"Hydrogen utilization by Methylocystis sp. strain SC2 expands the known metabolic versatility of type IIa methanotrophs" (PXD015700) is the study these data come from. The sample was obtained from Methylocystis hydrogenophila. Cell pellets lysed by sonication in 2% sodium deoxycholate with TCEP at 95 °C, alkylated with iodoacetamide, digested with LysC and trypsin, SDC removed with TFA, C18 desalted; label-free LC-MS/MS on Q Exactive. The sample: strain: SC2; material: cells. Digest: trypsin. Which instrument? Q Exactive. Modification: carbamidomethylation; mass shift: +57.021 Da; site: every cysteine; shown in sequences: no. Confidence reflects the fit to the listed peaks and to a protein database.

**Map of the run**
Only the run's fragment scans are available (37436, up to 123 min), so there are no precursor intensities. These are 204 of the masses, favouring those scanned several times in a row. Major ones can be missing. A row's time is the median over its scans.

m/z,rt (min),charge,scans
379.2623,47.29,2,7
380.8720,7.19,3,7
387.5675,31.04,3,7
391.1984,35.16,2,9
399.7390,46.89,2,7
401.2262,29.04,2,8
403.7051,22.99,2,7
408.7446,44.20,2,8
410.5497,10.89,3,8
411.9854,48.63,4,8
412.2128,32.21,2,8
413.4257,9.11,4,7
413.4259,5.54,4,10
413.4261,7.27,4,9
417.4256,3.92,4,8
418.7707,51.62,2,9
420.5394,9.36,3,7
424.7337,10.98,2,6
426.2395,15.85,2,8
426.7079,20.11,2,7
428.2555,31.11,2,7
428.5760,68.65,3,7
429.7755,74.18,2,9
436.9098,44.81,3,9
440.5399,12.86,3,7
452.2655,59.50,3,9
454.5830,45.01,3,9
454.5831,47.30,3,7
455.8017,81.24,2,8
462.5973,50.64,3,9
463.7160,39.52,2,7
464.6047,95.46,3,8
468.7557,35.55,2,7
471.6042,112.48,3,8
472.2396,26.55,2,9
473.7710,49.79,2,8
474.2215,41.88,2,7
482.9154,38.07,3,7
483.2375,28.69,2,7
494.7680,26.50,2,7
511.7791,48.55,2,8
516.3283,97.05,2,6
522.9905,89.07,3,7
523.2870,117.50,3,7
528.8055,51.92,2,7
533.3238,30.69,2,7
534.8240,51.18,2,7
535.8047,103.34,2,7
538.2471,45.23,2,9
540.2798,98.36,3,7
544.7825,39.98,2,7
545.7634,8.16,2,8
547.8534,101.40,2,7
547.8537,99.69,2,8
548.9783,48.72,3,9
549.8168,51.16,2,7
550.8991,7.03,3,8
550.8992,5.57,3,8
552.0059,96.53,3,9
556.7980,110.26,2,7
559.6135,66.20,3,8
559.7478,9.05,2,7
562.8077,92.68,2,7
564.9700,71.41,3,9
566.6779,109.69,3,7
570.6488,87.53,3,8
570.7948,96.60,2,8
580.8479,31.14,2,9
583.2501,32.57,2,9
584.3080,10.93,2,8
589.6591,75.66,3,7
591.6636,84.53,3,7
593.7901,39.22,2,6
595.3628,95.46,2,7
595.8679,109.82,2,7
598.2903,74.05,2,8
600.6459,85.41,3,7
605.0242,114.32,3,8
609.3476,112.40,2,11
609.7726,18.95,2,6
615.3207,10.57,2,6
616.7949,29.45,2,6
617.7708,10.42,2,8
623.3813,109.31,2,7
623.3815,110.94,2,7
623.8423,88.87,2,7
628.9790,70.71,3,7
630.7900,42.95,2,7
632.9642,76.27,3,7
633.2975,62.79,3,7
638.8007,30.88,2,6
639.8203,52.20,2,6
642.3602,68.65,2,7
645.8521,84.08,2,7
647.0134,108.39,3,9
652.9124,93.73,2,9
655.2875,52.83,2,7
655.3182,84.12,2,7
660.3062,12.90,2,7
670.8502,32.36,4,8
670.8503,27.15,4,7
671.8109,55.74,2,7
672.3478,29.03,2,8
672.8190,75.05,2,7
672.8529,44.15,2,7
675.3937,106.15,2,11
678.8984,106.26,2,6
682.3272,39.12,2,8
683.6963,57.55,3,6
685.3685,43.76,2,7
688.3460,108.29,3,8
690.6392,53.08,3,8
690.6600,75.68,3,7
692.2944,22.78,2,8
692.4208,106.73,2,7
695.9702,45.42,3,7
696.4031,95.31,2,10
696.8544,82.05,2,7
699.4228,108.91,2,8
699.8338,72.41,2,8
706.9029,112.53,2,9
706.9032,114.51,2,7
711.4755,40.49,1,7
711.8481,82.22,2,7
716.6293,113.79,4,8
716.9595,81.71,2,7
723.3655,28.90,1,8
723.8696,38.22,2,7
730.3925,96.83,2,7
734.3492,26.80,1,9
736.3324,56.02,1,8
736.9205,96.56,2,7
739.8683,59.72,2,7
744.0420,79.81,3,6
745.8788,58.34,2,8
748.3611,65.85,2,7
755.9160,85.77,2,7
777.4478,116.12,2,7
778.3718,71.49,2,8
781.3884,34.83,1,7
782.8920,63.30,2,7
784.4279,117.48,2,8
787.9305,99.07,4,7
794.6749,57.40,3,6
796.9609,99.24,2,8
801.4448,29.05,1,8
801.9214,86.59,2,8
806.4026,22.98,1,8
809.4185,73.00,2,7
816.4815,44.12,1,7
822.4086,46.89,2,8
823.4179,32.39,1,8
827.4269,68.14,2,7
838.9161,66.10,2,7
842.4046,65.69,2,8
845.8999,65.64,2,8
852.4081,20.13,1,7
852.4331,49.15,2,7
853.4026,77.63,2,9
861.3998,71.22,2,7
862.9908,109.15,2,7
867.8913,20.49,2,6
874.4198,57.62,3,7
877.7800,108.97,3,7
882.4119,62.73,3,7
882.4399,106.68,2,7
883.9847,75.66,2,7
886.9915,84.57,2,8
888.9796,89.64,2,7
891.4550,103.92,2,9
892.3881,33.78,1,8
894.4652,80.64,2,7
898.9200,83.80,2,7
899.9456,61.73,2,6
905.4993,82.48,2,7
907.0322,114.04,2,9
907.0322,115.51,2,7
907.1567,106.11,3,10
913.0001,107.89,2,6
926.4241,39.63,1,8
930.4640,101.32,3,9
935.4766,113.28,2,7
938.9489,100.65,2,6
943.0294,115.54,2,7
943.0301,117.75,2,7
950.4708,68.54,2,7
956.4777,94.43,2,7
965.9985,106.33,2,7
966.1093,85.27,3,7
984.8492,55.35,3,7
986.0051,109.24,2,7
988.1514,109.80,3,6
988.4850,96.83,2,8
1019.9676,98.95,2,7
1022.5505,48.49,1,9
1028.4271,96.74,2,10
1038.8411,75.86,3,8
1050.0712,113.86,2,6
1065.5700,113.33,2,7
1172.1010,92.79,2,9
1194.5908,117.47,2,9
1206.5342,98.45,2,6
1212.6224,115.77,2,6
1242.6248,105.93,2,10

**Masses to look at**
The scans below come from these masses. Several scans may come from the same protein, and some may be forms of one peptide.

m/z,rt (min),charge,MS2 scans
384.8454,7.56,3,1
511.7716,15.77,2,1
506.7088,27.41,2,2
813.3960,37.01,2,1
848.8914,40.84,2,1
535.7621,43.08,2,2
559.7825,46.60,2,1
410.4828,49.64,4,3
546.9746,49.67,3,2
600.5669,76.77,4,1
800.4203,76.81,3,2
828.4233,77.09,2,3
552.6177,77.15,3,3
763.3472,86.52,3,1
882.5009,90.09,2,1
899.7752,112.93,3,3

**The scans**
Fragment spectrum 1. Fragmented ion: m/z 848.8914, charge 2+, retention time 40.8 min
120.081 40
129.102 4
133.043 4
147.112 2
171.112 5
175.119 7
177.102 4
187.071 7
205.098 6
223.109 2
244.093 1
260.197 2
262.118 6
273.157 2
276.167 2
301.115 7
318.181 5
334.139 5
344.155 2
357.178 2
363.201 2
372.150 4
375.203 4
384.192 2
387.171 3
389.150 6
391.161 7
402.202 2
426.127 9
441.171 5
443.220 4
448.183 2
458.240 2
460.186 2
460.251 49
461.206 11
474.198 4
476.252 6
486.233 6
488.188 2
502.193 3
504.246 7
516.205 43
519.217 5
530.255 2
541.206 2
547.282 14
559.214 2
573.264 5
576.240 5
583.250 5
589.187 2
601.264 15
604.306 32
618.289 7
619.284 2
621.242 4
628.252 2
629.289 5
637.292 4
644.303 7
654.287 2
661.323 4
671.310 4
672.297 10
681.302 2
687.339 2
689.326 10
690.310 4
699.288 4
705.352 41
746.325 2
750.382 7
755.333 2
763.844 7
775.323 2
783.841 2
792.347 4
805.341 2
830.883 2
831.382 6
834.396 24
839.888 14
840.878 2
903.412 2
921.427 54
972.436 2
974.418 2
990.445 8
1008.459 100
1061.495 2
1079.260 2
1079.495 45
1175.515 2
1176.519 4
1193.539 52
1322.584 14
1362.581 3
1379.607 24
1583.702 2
Identified fragments: none
Possible sequences: unidentified

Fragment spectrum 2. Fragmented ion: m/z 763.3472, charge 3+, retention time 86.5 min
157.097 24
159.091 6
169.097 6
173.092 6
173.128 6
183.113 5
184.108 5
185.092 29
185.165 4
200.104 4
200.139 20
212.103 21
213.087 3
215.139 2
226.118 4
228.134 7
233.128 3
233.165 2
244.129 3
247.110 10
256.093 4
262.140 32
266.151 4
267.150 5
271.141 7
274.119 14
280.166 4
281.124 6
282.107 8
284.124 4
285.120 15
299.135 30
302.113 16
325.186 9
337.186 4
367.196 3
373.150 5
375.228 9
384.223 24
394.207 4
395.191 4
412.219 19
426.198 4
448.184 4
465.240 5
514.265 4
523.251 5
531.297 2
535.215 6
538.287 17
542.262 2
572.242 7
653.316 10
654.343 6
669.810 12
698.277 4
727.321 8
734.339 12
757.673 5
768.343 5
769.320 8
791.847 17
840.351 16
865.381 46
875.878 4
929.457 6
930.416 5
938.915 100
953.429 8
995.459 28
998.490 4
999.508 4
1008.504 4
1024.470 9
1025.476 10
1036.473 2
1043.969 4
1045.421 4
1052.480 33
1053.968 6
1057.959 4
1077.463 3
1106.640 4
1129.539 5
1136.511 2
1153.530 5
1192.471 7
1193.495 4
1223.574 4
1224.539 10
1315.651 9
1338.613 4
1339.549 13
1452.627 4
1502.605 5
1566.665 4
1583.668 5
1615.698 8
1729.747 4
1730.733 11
Identified fragments: a2 (157.097); int(PN-28) (184.108); b2 (185.092); int(NI-28) (200.139); int(PN) (212.103); int(NI) (228.134); y2-18 (244.129); y2 (262.140); a3 (271.141); b3-18 (281.124); b3-17 (282.107); b3 (299.135); int(PNI) (325.186); y3 (375.228); a4 (384.223); b4-18 (394.207); b4-17 (395.191); b4 (412.219); y4 (538.287); b5-17 (542.262); y5 (653.316); y11^2 (669.810); y12^2 (727.321); y18^3 (734.339); precursor-17^3 (757.673); y6 (768.343); y13^2 (791.847); y14^2 (865.381); b15^2 (875.878); y15^2 (938.915); y16^2 (995.459); y17-17^2 (1043.969); y17^2 (1052.480); y11 (1338.613); y14 (1729.747)
Possible sequences: {"SPNIFFEDVAREDDDYLDK": "99%"}

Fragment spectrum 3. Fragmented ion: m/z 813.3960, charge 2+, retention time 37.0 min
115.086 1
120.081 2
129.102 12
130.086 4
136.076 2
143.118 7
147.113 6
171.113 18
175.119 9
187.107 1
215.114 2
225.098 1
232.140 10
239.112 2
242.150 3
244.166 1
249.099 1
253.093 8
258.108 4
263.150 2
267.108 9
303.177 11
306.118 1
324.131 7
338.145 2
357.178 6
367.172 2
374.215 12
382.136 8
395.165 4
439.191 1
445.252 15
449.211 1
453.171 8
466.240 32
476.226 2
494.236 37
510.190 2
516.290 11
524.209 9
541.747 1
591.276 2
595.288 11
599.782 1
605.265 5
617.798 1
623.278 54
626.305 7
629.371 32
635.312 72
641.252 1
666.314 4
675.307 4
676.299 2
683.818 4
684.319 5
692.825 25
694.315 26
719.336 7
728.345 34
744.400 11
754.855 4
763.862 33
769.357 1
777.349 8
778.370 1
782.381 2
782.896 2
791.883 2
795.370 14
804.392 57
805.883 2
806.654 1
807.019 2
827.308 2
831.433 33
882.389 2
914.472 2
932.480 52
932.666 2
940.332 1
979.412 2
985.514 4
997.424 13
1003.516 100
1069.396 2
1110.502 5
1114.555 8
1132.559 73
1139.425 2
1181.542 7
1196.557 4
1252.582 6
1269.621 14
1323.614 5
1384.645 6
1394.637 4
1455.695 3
Identified fragments: a2 (143.118); b2 (171.113); y1 (175.119); y2-17 (215.114); int(DH-28) (225.098); y2 (232.140); int(HE-28) (239.112); b3 (242.150); int(HE-18) (249.099); int(DH) (253.093); int(AAD) (258.108); int(HE) (267.108); y3 (303.177); int(ADH) (324.131); int(HEA) (338.145); b4 (357.178); y4 (374.215); int(DHE) (382.136); int(AADH) (395.165); int(HEAT) (439.191); y5 (445.252); int(ADHE) (453.171); a5 (466.240); b5-18 (476.226); b5 (494.236); y6 (516.290); b12^2 (591.276); a6 (595.288); b6-18 (605.265); b6 (623.278); y13-18^2 (626.305); y7 (629.371); y13^2 (635.312); b7-18 (676.299); y14-18^2 (683.818); y14-17^2 (684.319); y14^2 (692.825); b7 (694.315); y15-18^2 (719.336); y15^2 (728.345); y8 (744.400); y16-18^2 (754.855); y16^2 (763.862); b8-18 (777.349); b8 (795.370); precursor-18^2 (804.392); y9 (831.433); b9 (882.389); y10-18 (914.472); y10 (932.480); b10-18 (979.412); y11-18 (985.514); b10 (997.424); y11 (1003.516); b11 (1110.502); y12-18 (1114.555); y12 (1132.559); b12 (1181.542); b13 (1252.582); y13 (1269.621); b14 (1323.614); y14 (1384.645); y15 (1455.695)
Possible sequences: {"VAADHEATSDLAAAAGR": "99%"}

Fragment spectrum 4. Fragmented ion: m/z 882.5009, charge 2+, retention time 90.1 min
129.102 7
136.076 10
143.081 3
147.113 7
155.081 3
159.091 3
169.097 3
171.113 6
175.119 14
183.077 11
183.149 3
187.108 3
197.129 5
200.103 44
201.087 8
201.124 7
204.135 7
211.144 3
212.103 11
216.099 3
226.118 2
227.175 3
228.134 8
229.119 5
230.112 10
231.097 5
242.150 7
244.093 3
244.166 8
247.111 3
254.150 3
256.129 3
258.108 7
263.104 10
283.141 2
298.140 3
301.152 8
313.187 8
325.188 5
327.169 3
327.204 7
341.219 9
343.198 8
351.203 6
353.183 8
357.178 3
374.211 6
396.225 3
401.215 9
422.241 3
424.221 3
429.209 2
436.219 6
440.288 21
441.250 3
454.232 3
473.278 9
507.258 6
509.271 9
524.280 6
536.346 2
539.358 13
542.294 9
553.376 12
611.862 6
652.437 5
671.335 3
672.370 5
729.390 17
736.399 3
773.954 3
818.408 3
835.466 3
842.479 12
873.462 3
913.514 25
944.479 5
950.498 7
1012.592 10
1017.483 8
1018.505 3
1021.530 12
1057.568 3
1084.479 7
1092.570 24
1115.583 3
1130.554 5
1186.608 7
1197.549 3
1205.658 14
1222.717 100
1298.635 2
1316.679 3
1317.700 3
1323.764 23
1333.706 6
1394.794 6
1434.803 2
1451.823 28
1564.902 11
Identified fragments: int(IG) (171.113); y1 (175.119); b2-17 (183.077); int(PL-28) (183.149); b2 (200.103); int(PL) (211.144); int(GAT-18) (212.103); int(IGG) (228.134); int(GAT) (230.112); int(QI) (242.150); b3 (313.187); int(GATP) (327.169); int(VAIG) (341.219); int(IGAT) (343.198); b4-17 (353.183); y3 (401.215); b5-17 (424.221); b5 (441.250); b6-18 (524.280); b6 (542.294); y12^2 (611.862); y6 (672.370); y7 (729.390); y16-18^2 (773.954); y8 (842.479); y9 (913.514); y12 (1222.717); y13 (1323.764); y14 (1394.794); y15-17 (1434.803); y15 (1451.823); y16 (1564.902)
Possible sequences: {"AQIGATPLVAIGGLTPER": "99%"}

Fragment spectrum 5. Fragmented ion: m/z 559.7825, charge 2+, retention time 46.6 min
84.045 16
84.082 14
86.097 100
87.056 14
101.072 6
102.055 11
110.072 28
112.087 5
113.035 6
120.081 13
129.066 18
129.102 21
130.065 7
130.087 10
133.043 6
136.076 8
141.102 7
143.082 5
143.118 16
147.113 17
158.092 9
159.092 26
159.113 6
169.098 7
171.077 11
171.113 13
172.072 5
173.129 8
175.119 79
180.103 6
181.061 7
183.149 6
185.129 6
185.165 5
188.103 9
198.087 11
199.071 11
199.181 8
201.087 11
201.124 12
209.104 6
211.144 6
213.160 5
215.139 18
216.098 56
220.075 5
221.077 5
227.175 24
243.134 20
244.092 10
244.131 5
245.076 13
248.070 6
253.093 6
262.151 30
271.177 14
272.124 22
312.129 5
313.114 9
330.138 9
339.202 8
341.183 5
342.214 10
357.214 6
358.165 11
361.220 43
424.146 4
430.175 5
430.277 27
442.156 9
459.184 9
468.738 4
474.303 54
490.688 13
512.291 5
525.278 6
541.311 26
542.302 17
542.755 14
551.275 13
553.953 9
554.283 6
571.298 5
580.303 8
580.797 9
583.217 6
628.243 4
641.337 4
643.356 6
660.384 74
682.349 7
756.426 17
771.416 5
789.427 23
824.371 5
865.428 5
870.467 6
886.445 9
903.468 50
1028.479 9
Identified fragments: imm(E-18) (84.045); imm(L/I) (86.097); imm(N) (87.056); imm(E) (102.055); imm(R-17) (112.087); y1-17 (158.092); imm(W) (159.092); y1 (175.119); int(IV-28) (185.165); a2 (188.103); b2-18 (198.087); b2-17 (199.071); int(IV) (213.160); b2 (216.098); int(NE) (244.092); y2 (262.151); b3-18 (312.129); b3-17 (313.114); b3 (330.138); y3 (361.220); int(NEW) (430.175); b4-17 (442.156); b4 (459.184); y4 (474.303); precursor-17^2 (551.275); b5-17 (628.243); y5-17 (643.356); y5 (660.384); y6-18 (771.416); y6 (789.427); y7-17 (886.445); y7 (903.468)
Possible sequences: {"TNNEWIVSR": "99%"}

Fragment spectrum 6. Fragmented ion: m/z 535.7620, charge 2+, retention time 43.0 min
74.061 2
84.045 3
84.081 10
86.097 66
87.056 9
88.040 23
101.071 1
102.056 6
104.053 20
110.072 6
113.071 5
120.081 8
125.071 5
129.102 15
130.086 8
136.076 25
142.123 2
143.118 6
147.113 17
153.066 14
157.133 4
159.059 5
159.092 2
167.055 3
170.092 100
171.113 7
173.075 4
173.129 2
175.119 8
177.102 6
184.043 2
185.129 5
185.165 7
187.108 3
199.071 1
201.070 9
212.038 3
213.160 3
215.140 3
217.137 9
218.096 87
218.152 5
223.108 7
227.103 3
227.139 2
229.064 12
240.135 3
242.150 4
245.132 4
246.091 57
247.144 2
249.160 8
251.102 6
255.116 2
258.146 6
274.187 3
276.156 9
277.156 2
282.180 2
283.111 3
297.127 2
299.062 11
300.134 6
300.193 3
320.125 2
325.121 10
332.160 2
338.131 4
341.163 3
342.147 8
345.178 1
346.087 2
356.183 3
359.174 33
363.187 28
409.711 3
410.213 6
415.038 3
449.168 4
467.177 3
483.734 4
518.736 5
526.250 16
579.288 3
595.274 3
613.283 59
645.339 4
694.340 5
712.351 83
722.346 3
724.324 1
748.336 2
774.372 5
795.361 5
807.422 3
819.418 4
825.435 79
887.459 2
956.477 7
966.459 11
Identified fragments: imm(E-18) (84.045); imm(K-17) (84.081); imm(L/I) (86.097); a1 (87.056); imm(E) (102.056); imm(M) (104.053); y1-18 (129.102); y1-17 (130.086); imm(Y) (136.076); y1 (147.113); int(LV-28) (185.165); int(VS) (187.108); int(LV) (213.160); int(ML-28) (217.137); a2 (218.096); int(SY-28) (223.108); b2-17 (229.064); int(ML) (245.132); b2 (246.091); int(SY) (251.102); y4-17^2 (255.116); y2-18 (258.146); y2 (276.156); int(LVS-18) (282.180); int(LVS) (300.193); b3-18 (341.163); b3-17 (342.147); y3-18 (345.178); b3 (359.174); y3 (363.187); int(SYSE) (467.177); y4 (526.250); y5-18 (595.274); y5 (613.283); y6-18 (694.340); y6 (712.351); y7-18 (807.422); y7 (825.435); y8 (956.477)
Possible sequences: {"NMLVSYSEK": "99%"}

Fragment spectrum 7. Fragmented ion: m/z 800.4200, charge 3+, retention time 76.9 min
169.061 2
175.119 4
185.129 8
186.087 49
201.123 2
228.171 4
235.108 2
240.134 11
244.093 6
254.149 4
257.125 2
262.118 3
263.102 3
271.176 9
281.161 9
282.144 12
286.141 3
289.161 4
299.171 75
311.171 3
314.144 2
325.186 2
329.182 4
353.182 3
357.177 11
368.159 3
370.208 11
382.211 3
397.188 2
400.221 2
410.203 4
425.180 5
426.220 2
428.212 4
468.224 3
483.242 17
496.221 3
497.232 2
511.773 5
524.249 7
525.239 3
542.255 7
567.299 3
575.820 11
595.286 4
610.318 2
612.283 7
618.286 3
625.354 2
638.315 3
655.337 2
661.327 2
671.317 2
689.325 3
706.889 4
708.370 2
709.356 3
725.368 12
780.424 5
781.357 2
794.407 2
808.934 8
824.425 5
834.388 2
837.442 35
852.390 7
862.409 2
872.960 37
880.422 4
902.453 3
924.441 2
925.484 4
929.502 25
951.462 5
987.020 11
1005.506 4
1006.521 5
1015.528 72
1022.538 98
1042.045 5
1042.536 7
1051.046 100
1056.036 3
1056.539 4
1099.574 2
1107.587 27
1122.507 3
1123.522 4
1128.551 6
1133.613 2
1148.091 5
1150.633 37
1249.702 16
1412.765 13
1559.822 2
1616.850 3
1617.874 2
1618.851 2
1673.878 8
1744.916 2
Identified fragments: b2-17 (169.061); y1 (175.119); int(AL) (185.129); b2 (186.087); int(TV) (201.123); int(VK) (228.171); int(AGD) (244.093); int(GGF) (262.118); a3 (271.176); b3-18 (281.161); b3-17 (282.144); int(GDL) (286.141); y2 (289.161); b3 (299.171); b4-17 (353.182); int(LAGD) (357.177); int(GFY) (368.159); b4 (370.208); b5-17 (410.203); int(GGFY) (425.180); y3 (426.220); y4 (483.242); y9^2 (511.773); b6-18 (524.249); b6 (542.255); y10^2 (575.820); y5 (612.283); y11^2 (625.354); b7-17 (638.315); b7 (655.337); y12^2 (706.889); b8-18 (708.370); b8-17 (709.356); y6 (725.368); y13^2 (780.424); y14^2 (808.934); y15^2 (837.442); y16^2 (872.960); y8 (925.484); y17^2 (929.502); y18^2 (987.020); y9-17 (1005.506); y19-18^2 (1006.521); y19^2 (1015.528); y9 (1022.538); y20-18^2 (1042.045); y20-17^2 (1042.536); y20^2 (1051.046); y21^2 (1107.587); y10-17 (1133.613); y10 (1150.633); y11 (1249.702); y12 (1412.765); y13 (1559.822); y14 (1616.850); y15 (1673.878); y16 (1744.916)
Possible sequences: {"NALAGDLAGGFYVKPTVLEGHNR": "99%"}

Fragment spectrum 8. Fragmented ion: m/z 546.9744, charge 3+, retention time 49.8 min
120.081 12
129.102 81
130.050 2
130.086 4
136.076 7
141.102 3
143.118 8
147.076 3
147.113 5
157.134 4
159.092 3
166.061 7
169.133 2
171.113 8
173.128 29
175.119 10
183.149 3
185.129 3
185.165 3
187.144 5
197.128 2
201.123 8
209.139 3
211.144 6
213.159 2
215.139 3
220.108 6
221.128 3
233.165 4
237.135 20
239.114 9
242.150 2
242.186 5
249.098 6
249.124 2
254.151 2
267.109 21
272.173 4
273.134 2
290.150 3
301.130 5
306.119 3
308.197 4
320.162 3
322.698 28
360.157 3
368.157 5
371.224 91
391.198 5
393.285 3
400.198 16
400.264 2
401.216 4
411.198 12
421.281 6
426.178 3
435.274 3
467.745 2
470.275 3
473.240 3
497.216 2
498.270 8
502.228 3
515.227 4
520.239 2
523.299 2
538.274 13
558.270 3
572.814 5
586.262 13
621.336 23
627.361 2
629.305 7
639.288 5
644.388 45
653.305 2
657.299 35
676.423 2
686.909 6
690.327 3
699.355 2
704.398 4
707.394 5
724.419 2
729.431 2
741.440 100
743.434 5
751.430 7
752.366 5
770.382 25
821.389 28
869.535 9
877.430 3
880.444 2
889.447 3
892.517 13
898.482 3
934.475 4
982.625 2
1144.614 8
Identified fragments: imm(F) (120.081); int(AL-28) (157.134); y1 (175.119); int(AL) (185.129); int(TF-28) (221.128); a2 (239.114); int(LK) (242.186); b2-18 (249.098); int(TF) (249.124); b2 (267.109); y2 (272.173); int(FAA) (290.150); int(TFA) (320.162); y5^2 (322.698); b3 (368.157); y6^2 (371.224); int(TFAA) (391.198); y3 (400.264); y7^2 (435.274); int(KPPF) (470.275); b4-18 (497.216); b9^2 (498.270); b4 (515.227); a5 (558.270); b5 (586.262); y5-17 (627.361); a6 (629.305); b6-18 (639.288); y5 (644.388); b6 (657.299); y12^2 (686.909); y6-17 (724.419); y6 (741.440); y13^2 (751.430); b7-18 (752.366); b7 (770.382); y7 (869.535); b8 (898.482); y8 (982.625)
Possible sequences: {"HETFAALKPPFKPR": "99%"}

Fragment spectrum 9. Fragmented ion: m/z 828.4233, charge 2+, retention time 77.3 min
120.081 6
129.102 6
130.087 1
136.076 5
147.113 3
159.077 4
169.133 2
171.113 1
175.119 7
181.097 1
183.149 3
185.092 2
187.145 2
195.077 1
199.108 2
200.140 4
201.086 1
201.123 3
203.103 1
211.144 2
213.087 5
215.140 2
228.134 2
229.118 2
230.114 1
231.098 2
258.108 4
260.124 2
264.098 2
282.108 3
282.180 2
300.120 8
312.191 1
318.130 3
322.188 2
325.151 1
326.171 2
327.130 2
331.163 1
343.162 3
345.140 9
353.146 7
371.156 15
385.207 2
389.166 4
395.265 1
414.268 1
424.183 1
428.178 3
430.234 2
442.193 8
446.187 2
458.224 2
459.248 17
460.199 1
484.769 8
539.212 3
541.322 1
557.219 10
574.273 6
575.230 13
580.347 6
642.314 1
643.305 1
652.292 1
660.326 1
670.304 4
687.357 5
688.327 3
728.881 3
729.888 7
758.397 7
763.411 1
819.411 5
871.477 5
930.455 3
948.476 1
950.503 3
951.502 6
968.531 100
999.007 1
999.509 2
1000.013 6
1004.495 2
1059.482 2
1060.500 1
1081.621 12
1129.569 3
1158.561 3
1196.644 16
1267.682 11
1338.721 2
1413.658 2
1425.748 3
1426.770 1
Identified fragments: imm(F) (120.081); int(SA) (159.077); y1 (175.119); int(IP-28) (183.149); int(DI-28) (201.123); a2 (203.103); int(IP) (211.144); b2-18 (213.087); int(DI) (229.118); int(SAA) (230.114); b2 (231.098); int(AAD) (258.108); int(TSA) (260.124); int(PLA) (282.180); b3-18 (300.120); b3 (318.130); y2 (322.188); int(DIP) (326.171); int(TSAA) (331.163); int(SAAD) (345.140); b4-18 (371.156); b4 (389.166); int(IPLA) (395.265); b5-18 (442.193); y3 (459.248); b5 (460.199); y8^2 (484.769); b6-18 (557.219); y4 (574.273); b6 (575.230); b7-18 (670.304); y5 (687.357); y6 (758.397); precursor-18^2 (819.411); y7 (871.477); y8-17 (951.502); y8 (968.531); y9 (1081.621); y10 (1196.644); y11 (1267.682); y12 (1338.721); y13 (1425.748)
Possible sequences: {"ETSAADIPLAIDHFR": "99%"}

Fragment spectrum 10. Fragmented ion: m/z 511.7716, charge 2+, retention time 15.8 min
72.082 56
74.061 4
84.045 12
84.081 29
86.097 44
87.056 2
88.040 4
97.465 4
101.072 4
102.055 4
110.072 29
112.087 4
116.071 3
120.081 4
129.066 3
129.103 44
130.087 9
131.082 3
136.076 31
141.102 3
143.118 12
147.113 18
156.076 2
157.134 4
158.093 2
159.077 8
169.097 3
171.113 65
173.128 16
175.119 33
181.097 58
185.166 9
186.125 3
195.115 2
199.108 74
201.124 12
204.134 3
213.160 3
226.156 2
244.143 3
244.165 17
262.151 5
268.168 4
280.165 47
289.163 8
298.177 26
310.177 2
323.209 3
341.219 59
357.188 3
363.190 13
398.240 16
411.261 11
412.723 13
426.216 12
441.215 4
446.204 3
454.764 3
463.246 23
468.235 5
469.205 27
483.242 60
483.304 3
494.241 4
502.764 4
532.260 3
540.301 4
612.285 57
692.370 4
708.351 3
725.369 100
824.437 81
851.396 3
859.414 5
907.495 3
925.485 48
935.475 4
Against scan 7, this peptide measures about 1376.71 Da lighter. Shared peaks include scan 7's y1, y2, y3, y4, y5, y6 and y8.
Identified fragments: imm(V) (72.082); imm(T) (74.061); imm(E-18) (84.045); imm(L/I) (86.097); imm(N) (87.056); imm(E) (102.055); imm(H) (110.072); imm(R-17) (112.087); y1-17 (158.093); a2 (171.113); int(TV-28) (173.128); y1 (175.119); b2-18 (181.097); int(VL-28) (185.166); b2 (199.108); int(TV) (201.124); int(VL) (213.160); b3-18 (280.165); y2 (289.163); b3 (298.177); y6^2 (363.190); b4 (411.261); y7^2 (412.723); y3 (426.216); y8^2 (463.246); y4 (483.242); precursor-18^2 (502.764); b5 (540.301); y5 (612.285); y6 (725.369); y7 (824.437); y8 (925.485)
Possible sequences: {"PTVLEGHNR": "99%"}

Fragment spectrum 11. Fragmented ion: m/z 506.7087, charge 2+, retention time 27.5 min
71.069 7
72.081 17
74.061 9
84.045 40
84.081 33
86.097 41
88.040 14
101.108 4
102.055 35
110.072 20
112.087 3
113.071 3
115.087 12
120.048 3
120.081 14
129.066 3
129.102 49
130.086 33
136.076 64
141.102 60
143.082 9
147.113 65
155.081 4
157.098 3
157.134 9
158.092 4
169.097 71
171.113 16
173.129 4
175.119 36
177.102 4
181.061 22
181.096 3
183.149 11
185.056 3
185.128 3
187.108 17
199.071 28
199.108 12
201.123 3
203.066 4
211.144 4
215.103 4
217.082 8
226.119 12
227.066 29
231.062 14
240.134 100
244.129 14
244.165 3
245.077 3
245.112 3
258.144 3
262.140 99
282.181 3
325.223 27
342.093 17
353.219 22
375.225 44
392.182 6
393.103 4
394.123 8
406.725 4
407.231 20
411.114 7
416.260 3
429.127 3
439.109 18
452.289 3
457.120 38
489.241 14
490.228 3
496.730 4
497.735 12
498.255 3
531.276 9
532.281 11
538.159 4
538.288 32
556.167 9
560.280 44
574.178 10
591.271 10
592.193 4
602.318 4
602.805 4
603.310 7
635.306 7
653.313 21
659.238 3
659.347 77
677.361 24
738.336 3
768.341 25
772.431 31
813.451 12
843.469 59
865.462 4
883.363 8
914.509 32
Compared with scan 2, the neutral mass is about 1275.62 Da lighter. Recurring here: that scan's y2, y3, y4, y5 and y6.
Identified fragments: imm(E-18) (84.045); imm(K-17) (84.081); imm(L/I) (86.097); imm(D) (88.040); imm(K) (101.108); a1 (102.055); y1-18 (129.102); y1-17 (130.086); imm(Y) (136.076); y1 (147.113); a2 (217.082); b2-18 (227.066); y2-18 (244.129); b2 (245.077); y2-17 (245.112); y2 (262.140); b3-18 (342.093); y3 (375.225); int(DYL) (392.182); int(DDY) (394.123); b4-18 (457.120); y4 (538.288); y5-18 (635.306); y5 (653.313); y6 (768.341); y7 (883.363)
Possible sequences: {"EDDDYLDK": "99%"}

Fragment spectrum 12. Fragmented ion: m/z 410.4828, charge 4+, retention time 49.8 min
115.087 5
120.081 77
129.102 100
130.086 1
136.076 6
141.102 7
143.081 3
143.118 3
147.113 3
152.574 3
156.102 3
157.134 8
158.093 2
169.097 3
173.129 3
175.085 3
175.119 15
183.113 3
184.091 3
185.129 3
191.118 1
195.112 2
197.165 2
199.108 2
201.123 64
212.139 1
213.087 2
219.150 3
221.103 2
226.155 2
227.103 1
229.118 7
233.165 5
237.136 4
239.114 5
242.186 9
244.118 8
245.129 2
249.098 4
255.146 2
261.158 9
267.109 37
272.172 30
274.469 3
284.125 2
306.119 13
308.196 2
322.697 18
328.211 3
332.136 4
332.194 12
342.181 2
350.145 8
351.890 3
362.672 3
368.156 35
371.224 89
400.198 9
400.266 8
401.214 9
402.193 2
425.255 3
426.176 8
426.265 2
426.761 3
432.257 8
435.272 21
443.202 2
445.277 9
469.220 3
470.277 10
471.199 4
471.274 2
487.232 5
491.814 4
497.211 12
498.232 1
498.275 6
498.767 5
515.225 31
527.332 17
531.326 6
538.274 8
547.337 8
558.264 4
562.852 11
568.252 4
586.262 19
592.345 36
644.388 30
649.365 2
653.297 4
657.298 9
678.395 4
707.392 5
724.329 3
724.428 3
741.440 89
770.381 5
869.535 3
Same neutral mass as scan 8, at another charge and at about the same time. Recurring here: that scan's y2, y3, y5, y5^2, y6, y6^2, y7 and y7^2.
Identified fragments: int(AA-28) (115.087); imm(F) (120.081); int(AA) (143.081); int(AL-28) (157.134); y1-17 (158.093); y1 (175.119); int(AL) (185.129); int(PP) (195.112); int(KP) (226.155); a2 (239.114); int(LK) (242.186); int(PF) (245.129); b2-18 (249.098); y2-17 (255.146); b2 (267.109); y2 (272.172); y5^2 (322.697); y8^3 (328.211); int(PPF) (342.181); b3-18 (350.145); y9^3 (351.890); b3 (368.156); y6^2 (371.224); y3 (400.266); y7-17^2 (426.761); y7^2 (435.272); int(KPPF) (470.277); a4 (487.232); y8^2 (491.814); b4-18 (497.211); b4 (515.225); y9^2 (527.332); y4 (547.337); a5 (558.264); y10^2 (562.852); b5-18 (568.252); b5 (586.262); y5 (644.388); b6 (657.298); y12-17^2 (678.395); y6 (741.440); b7 (770.381); y7 (869.535)
Possible sequences: {"HETFAALKPPFKPR": "99%"}

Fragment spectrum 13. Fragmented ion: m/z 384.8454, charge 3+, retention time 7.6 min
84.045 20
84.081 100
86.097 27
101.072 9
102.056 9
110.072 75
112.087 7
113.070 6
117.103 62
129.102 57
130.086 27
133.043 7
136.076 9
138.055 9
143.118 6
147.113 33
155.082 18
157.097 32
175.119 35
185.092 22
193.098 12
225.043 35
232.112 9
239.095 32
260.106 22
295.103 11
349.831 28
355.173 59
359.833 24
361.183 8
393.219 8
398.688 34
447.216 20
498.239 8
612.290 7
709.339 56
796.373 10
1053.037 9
Identified fragments: imm(E-18) (84.045); imm(E) (102.056); imm(H) (110.072); imm(R-17) (112.087); imm(C(cam)) (133.043); y1 (175.119); a2 (232.112); b2 (260.106); y6^2 (355.173); y3 (361.183); y7^2 (398.688); y8^2 (447.216); y4 (498.239); y5 (612.290); y6 (709.339); y7 (796.373)
Possible sequences: {"VCPSPNHGER": "99%"}

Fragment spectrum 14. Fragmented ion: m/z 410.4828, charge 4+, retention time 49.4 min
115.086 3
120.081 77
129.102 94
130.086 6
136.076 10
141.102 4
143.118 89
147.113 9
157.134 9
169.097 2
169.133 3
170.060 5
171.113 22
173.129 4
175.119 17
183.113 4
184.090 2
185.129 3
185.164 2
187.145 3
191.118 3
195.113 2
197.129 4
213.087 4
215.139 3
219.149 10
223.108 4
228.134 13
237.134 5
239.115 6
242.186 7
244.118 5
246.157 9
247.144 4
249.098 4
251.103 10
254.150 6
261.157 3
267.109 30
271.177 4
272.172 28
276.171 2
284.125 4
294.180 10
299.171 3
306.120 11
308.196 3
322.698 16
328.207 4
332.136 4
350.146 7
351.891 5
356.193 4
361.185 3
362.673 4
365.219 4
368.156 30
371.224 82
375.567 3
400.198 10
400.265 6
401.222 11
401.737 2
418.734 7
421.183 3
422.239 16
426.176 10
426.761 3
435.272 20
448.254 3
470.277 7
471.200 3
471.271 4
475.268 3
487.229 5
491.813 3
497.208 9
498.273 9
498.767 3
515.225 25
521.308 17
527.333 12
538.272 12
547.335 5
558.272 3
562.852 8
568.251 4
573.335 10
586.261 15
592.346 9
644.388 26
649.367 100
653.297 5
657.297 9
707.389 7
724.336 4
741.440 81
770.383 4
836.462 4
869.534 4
The same precursor as scan 12 and at about the same time. The peaks in common include that scan's y6^2, y7, y7^2, y8^2, y8^3, y9^2, y9^3 and y10^2.
Identified fragments: imm(F) (120.081); int(AL-28) (157.134); y1 (175.119); int(AL) (185.129); int(PP) (195.113); a2 (239.115); int(LK) (242.186); b2-18 (249.098); b2 (267.109); y2 (272.172); int(FK) (276.171); y5^2 (322.698); y8^3 (328.207); b3-18 (350.146); y9^3 (351.891); b3 (368.156); y6^2 (371.224); y10^3 (375.567); y3 (400.265); y7-17^2 (426.761); y7^2 (435.272); int(KPPF) (470.277); a4 (487.229); y8^2 (491.813); b9^2 (498.273); b4 (515.225); y9^2 (527.333); y4 (547.335); y10^2 (562.852); b5-18 (568.251); b5 (586.261); y5 (644.388); b6 (657.297); y6 (741.440); b7 (770.383); y7 (869.534)
Possible sequences: {"HETFAALKPPFKPR": "99%"}

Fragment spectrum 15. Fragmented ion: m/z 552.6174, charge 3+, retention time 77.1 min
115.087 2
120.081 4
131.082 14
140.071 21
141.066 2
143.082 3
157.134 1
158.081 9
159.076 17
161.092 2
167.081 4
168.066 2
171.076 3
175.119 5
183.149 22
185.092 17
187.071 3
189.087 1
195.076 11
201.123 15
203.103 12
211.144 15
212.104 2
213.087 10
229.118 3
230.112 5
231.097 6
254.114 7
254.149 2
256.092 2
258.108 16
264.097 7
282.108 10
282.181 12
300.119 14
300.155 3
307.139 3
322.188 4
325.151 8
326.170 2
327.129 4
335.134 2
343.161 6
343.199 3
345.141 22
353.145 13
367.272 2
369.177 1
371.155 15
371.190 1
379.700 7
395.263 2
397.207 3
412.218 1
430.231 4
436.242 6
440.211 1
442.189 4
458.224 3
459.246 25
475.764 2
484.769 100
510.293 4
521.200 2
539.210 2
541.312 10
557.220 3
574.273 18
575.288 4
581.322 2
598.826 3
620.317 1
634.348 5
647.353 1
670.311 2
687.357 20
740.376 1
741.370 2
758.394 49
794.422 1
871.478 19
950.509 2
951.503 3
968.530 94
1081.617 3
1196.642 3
Same neutral mass as scan 9, at another charge and at about the same time. Recurring here: that scan's y4, y5, y6, y7, y8, y8^2, y9 and y10.
Identified fragments: int(AA-28) (115.087); imm(F) (120.081); int(SA-28) (131.082); int(SA-18) (141.066); int(AA) (143.082); int(SA) (159.076); int(TS-28) (161.092); int(TS-18) (171.076); y1 (175.119); int(IP-28) (183.149); int(AD) (187.071); int(TS) (189.087); int(DI-28) (201.123); a2 (203.103); int(IP) (211.144); int(SAA-18) (212.104); b2-18 (213.087); int(DI) (229.118); int(SAA) (230.112); b2 (231.097); int(AAD) (258.108); int(PLA) (282.181); b3-18 (300.119); int(ADI) (300.155); y2 (322.188); int(DIP) (326.170); int(SAAD) (345.141); b4-18 (371.155); y6-17^2 (371.190); y6^2 (379.700); int(IPLA) (395.263); int(ADIP) (397.207); y7^2 (436.242); b5-18 (442.189); y3 (459.246); y8-18^2 (475.764); y8^2 (484.769); int(PLAID) (510.293); y9^2 (541.312); b6-18 (557.220); y4 (574.273); y10^2 (598.826); y11^2 (634.348); int(PLAIDH) (647.353); y5 (687.357); b14^2 (741.370); y6 (758.394); y7 (871.478); y8-17 (951.503); y8 (968.530); y9 (1081.617); y10 (1196.642)
Possible sequences: {"ETSAADIPLAIDHFR": "99%"}

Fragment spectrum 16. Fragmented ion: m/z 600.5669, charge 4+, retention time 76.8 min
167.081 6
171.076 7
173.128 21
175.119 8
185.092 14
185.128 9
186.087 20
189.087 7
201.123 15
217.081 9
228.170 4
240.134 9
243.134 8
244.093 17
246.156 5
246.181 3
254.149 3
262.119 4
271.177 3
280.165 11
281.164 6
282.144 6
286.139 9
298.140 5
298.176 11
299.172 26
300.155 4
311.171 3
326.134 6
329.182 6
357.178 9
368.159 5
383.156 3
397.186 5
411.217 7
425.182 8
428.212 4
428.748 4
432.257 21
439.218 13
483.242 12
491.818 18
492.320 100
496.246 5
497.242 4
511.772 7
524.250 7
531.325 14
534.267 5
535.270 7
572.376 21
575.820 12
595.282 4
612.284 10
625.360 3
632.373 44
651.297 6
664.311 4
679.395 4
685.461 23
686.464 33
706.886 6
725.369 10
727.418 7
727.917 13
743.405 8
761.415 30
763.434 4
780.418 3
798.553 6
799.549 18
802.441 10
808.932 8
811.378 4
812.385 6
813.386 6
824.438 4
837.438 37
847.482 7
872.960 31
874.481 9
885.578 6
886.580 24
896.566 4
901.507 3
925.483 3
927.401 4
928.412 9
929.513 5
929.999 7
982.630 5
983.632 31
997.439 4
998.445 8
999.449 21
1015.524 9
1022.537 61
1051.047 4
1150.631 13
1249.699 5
Same neutral mass as scan 7, at another charge and at about the same time. Shared peaks include that scan's y11^2, y12^2, y13^2, y14^2, y15^2, y16^2, y19^2 and y20^2.
Identified fragments: y1 (175.119); b2 (186.087); int(AGD) (244.093); int(GGF) (262.119); a3 (271.177); int(PTV-18) (280.165); b3-18 (281.164); b3-17 (282.144); int(GDL) (286.139); int(PTV) (298.176); b3 (299.172); int(DLA) (300.155); int(LAGD) (357.178); int(GFY) (368.159); int(GGFY) (425.182); y4 (483.242); y9^2 (511.772); b6-18 (524.250); y10^2 (575.820); y5 (612.284); y11^2 (625.360); y12^2 (706.886); y6 (725.369); y13^2 (780.418); y14^2 (808.932); y7 (824.438); y15^2 (837.438); y16^2 (872.960); y8 (925.483); y19^2 (1015.524); y9 (1022.537); y20^2 (1051.047); y10 (1150.631); y11 (1249.699)
Possible sequences: {"NALAGDLAGGFYVKPTVLEGHNR": "99%"}
Further peaks fit a co-eluting peptide: TDPSIIGGIVVK (2+, m/z 599.86): b2 (217.081); y2 (246.181); y6 (572.376); y7 (685.461); y9 (885.578); y10 (982.630)

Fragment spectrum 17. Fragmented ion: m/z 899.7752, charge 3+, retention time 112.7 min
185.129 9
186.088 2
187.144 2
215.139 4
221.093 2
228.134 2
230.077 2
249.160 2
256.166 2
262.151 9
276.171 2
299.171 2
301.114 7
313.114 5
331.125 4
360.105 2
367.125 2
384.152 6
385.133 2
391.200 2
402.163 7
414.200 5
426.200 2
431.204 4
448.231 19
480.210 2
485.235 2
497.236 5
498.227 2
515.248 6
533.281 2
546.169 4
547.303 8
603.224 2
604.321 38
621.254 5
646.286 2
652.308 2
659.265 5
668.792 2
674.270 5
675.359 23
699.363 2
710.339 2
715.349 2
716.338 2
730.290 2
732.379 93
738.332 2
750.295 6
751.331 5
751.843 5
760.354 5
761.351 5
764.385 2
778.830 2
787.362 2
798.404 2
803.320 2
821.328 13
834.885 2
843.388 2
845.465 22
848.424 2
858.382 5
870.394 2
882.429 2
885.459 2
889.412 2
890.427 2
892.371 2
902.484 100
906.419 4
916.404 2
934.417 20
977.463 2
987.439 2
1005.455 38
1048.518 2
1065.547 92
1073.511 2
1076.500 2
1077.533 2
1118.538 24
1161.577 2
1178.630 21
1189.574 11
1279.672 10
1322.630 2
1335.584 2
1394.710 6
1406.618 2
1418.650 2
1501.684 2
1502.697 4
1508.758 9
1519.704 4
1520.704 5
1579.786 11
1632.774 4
Identified fragments: int(AL) (185.129); int(AN) (186.088); int(TL-28) (187.144); int(TL) (215.139); int(YG) (221.093); int(GLG) (228.134); int(ND) (230.077); int(ALA) (256.166); y2 (262.151); b2 (276.171); int(IAN) (299.171); int(AND) (301.114); int(NDT-18) (313.114); int(NDT) (331.125); int(DDE) (360.105); b3 (391.200); b7-18^2 (402.163); int(IAND) (414.200); y3-17 (431.204); y3 (448.231); y10^2 (533.281); y4 (547.303); y5 (604.321); b5 (621.254); b12^2 (652.308); y6 (675.359); y7-17 (715.349); y7 (732.379); b6 (750.295); b14-17^2 (751.843); b14^2 (760.354); b7-18 (803.320); b7 (821.328); y8 (845.465); y9-17 (885.459); b16-18^2 (889.412); y9 (902.484); a8 (906.419); b8-18 (916.404); b8 (934.417); a9 (977.463); b9-18 (987.439); b9 (1005.455); y10-17 (1048.518); y10 (1065.547); b10 (1118.538); a11 (1161.577); y11 (1178.630); b11 (1189.574); y12 (1279.672); y13 (1394.710); b13 (1418.650); b14-18 (1501.684); y14 (1508.758); b14 (1519.704); b14 iso1 (1520.704); y15 (1579.786); b15 (1632.774)
Possible sequences: {"FKDDDEALAIANDTLYGLGAGVWSR": "99%"}

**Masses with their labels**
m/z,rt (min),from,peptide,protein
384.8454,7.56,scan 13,VCPSPNHGER,Thiamine-phosphate synthase (A0ABX6EIQ4)
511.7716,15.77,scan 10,PTVLEGHNR,Aldehyde dehydrogenase (A0ABX6EFS4)
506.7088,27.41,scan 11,EDDDYLDK,Aldehyde dehydrogenase (A0ABX6EFS4)
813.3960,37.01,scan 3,VAADHEATSDLAAAAGR,fabH
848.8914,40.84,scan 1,no label,-
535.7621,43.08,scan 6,NMLVSYSEK,Aldehyde dehydrogenase (A0ABX6EFS4)
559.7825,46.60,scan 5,TNNEWIVSR,fabH
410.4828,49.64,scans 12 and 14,HETFAALKPPFKPR,a variant or close relative of Aldehyde dehydrogenase (A0ABX6EFS4)
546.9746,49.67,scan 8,HETFAALKPPFKPR,a variant or close relative of Aldehyde dehydrogenase (A0ABX6EFS4)
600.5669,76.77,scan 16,NALAGDLAGGFYVKPTVLEGHNR,Aldehyde dehydrogenase (A0ABX6EFS4)
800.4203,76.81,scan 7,NALAGDLAGGFYVKPTVLEGHNR,Aldehyde dehydrogenase (A0ABX6EFS4)
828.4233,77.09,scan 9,ETSAADIPLAIDHFR,Aldehyde dehydrogenase (A0ABX6EFS4)
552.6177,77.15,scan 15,ETSAADIPLAIDHFR,Aldehyde dehydrogenase (A0ABX6EFS4)
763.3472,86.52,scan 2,SPNIFFEDVAREDDDYLDK,Aldehyde dehydrogenase (A0ABX6EFS4)
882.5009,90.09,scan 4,AQIGATPLVAIGGLTPER,Thiamine-phosphate synthase (A0ABX6EIQ4)
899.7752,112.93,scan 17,FKDDDEALAIANDTLYGLGAGVWSR,Aldehyde dehydrogenase (A0ABX6EFS4)

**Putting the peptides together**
- Scans 2, 6, 7, 8, 9, 10, 11, 12, 14, 15, 16 and 17: 8 peptides of Aldehyde dehydrogenase (F7D13_06010, A0ABX6EFS4, Methylocystis rosea) or of its close relatives.
- Scans 3 and 5: 2 peptides of Beta-ketoacyl-[acyl-carrier-protein] synthase III (fabH, A0ABX6EJK7, Methylocystis rosea). These scans cover residues 29-37 and 45-61 of its 327 residues.
- Scans 4 and 13: 2 peptides of Thiamine-phosphate synthase (F7D13_09885, A0ABX6EIQ4, Methylocystis rosea). These scans cover residues 148-165 and 219-228 of its 456 residues.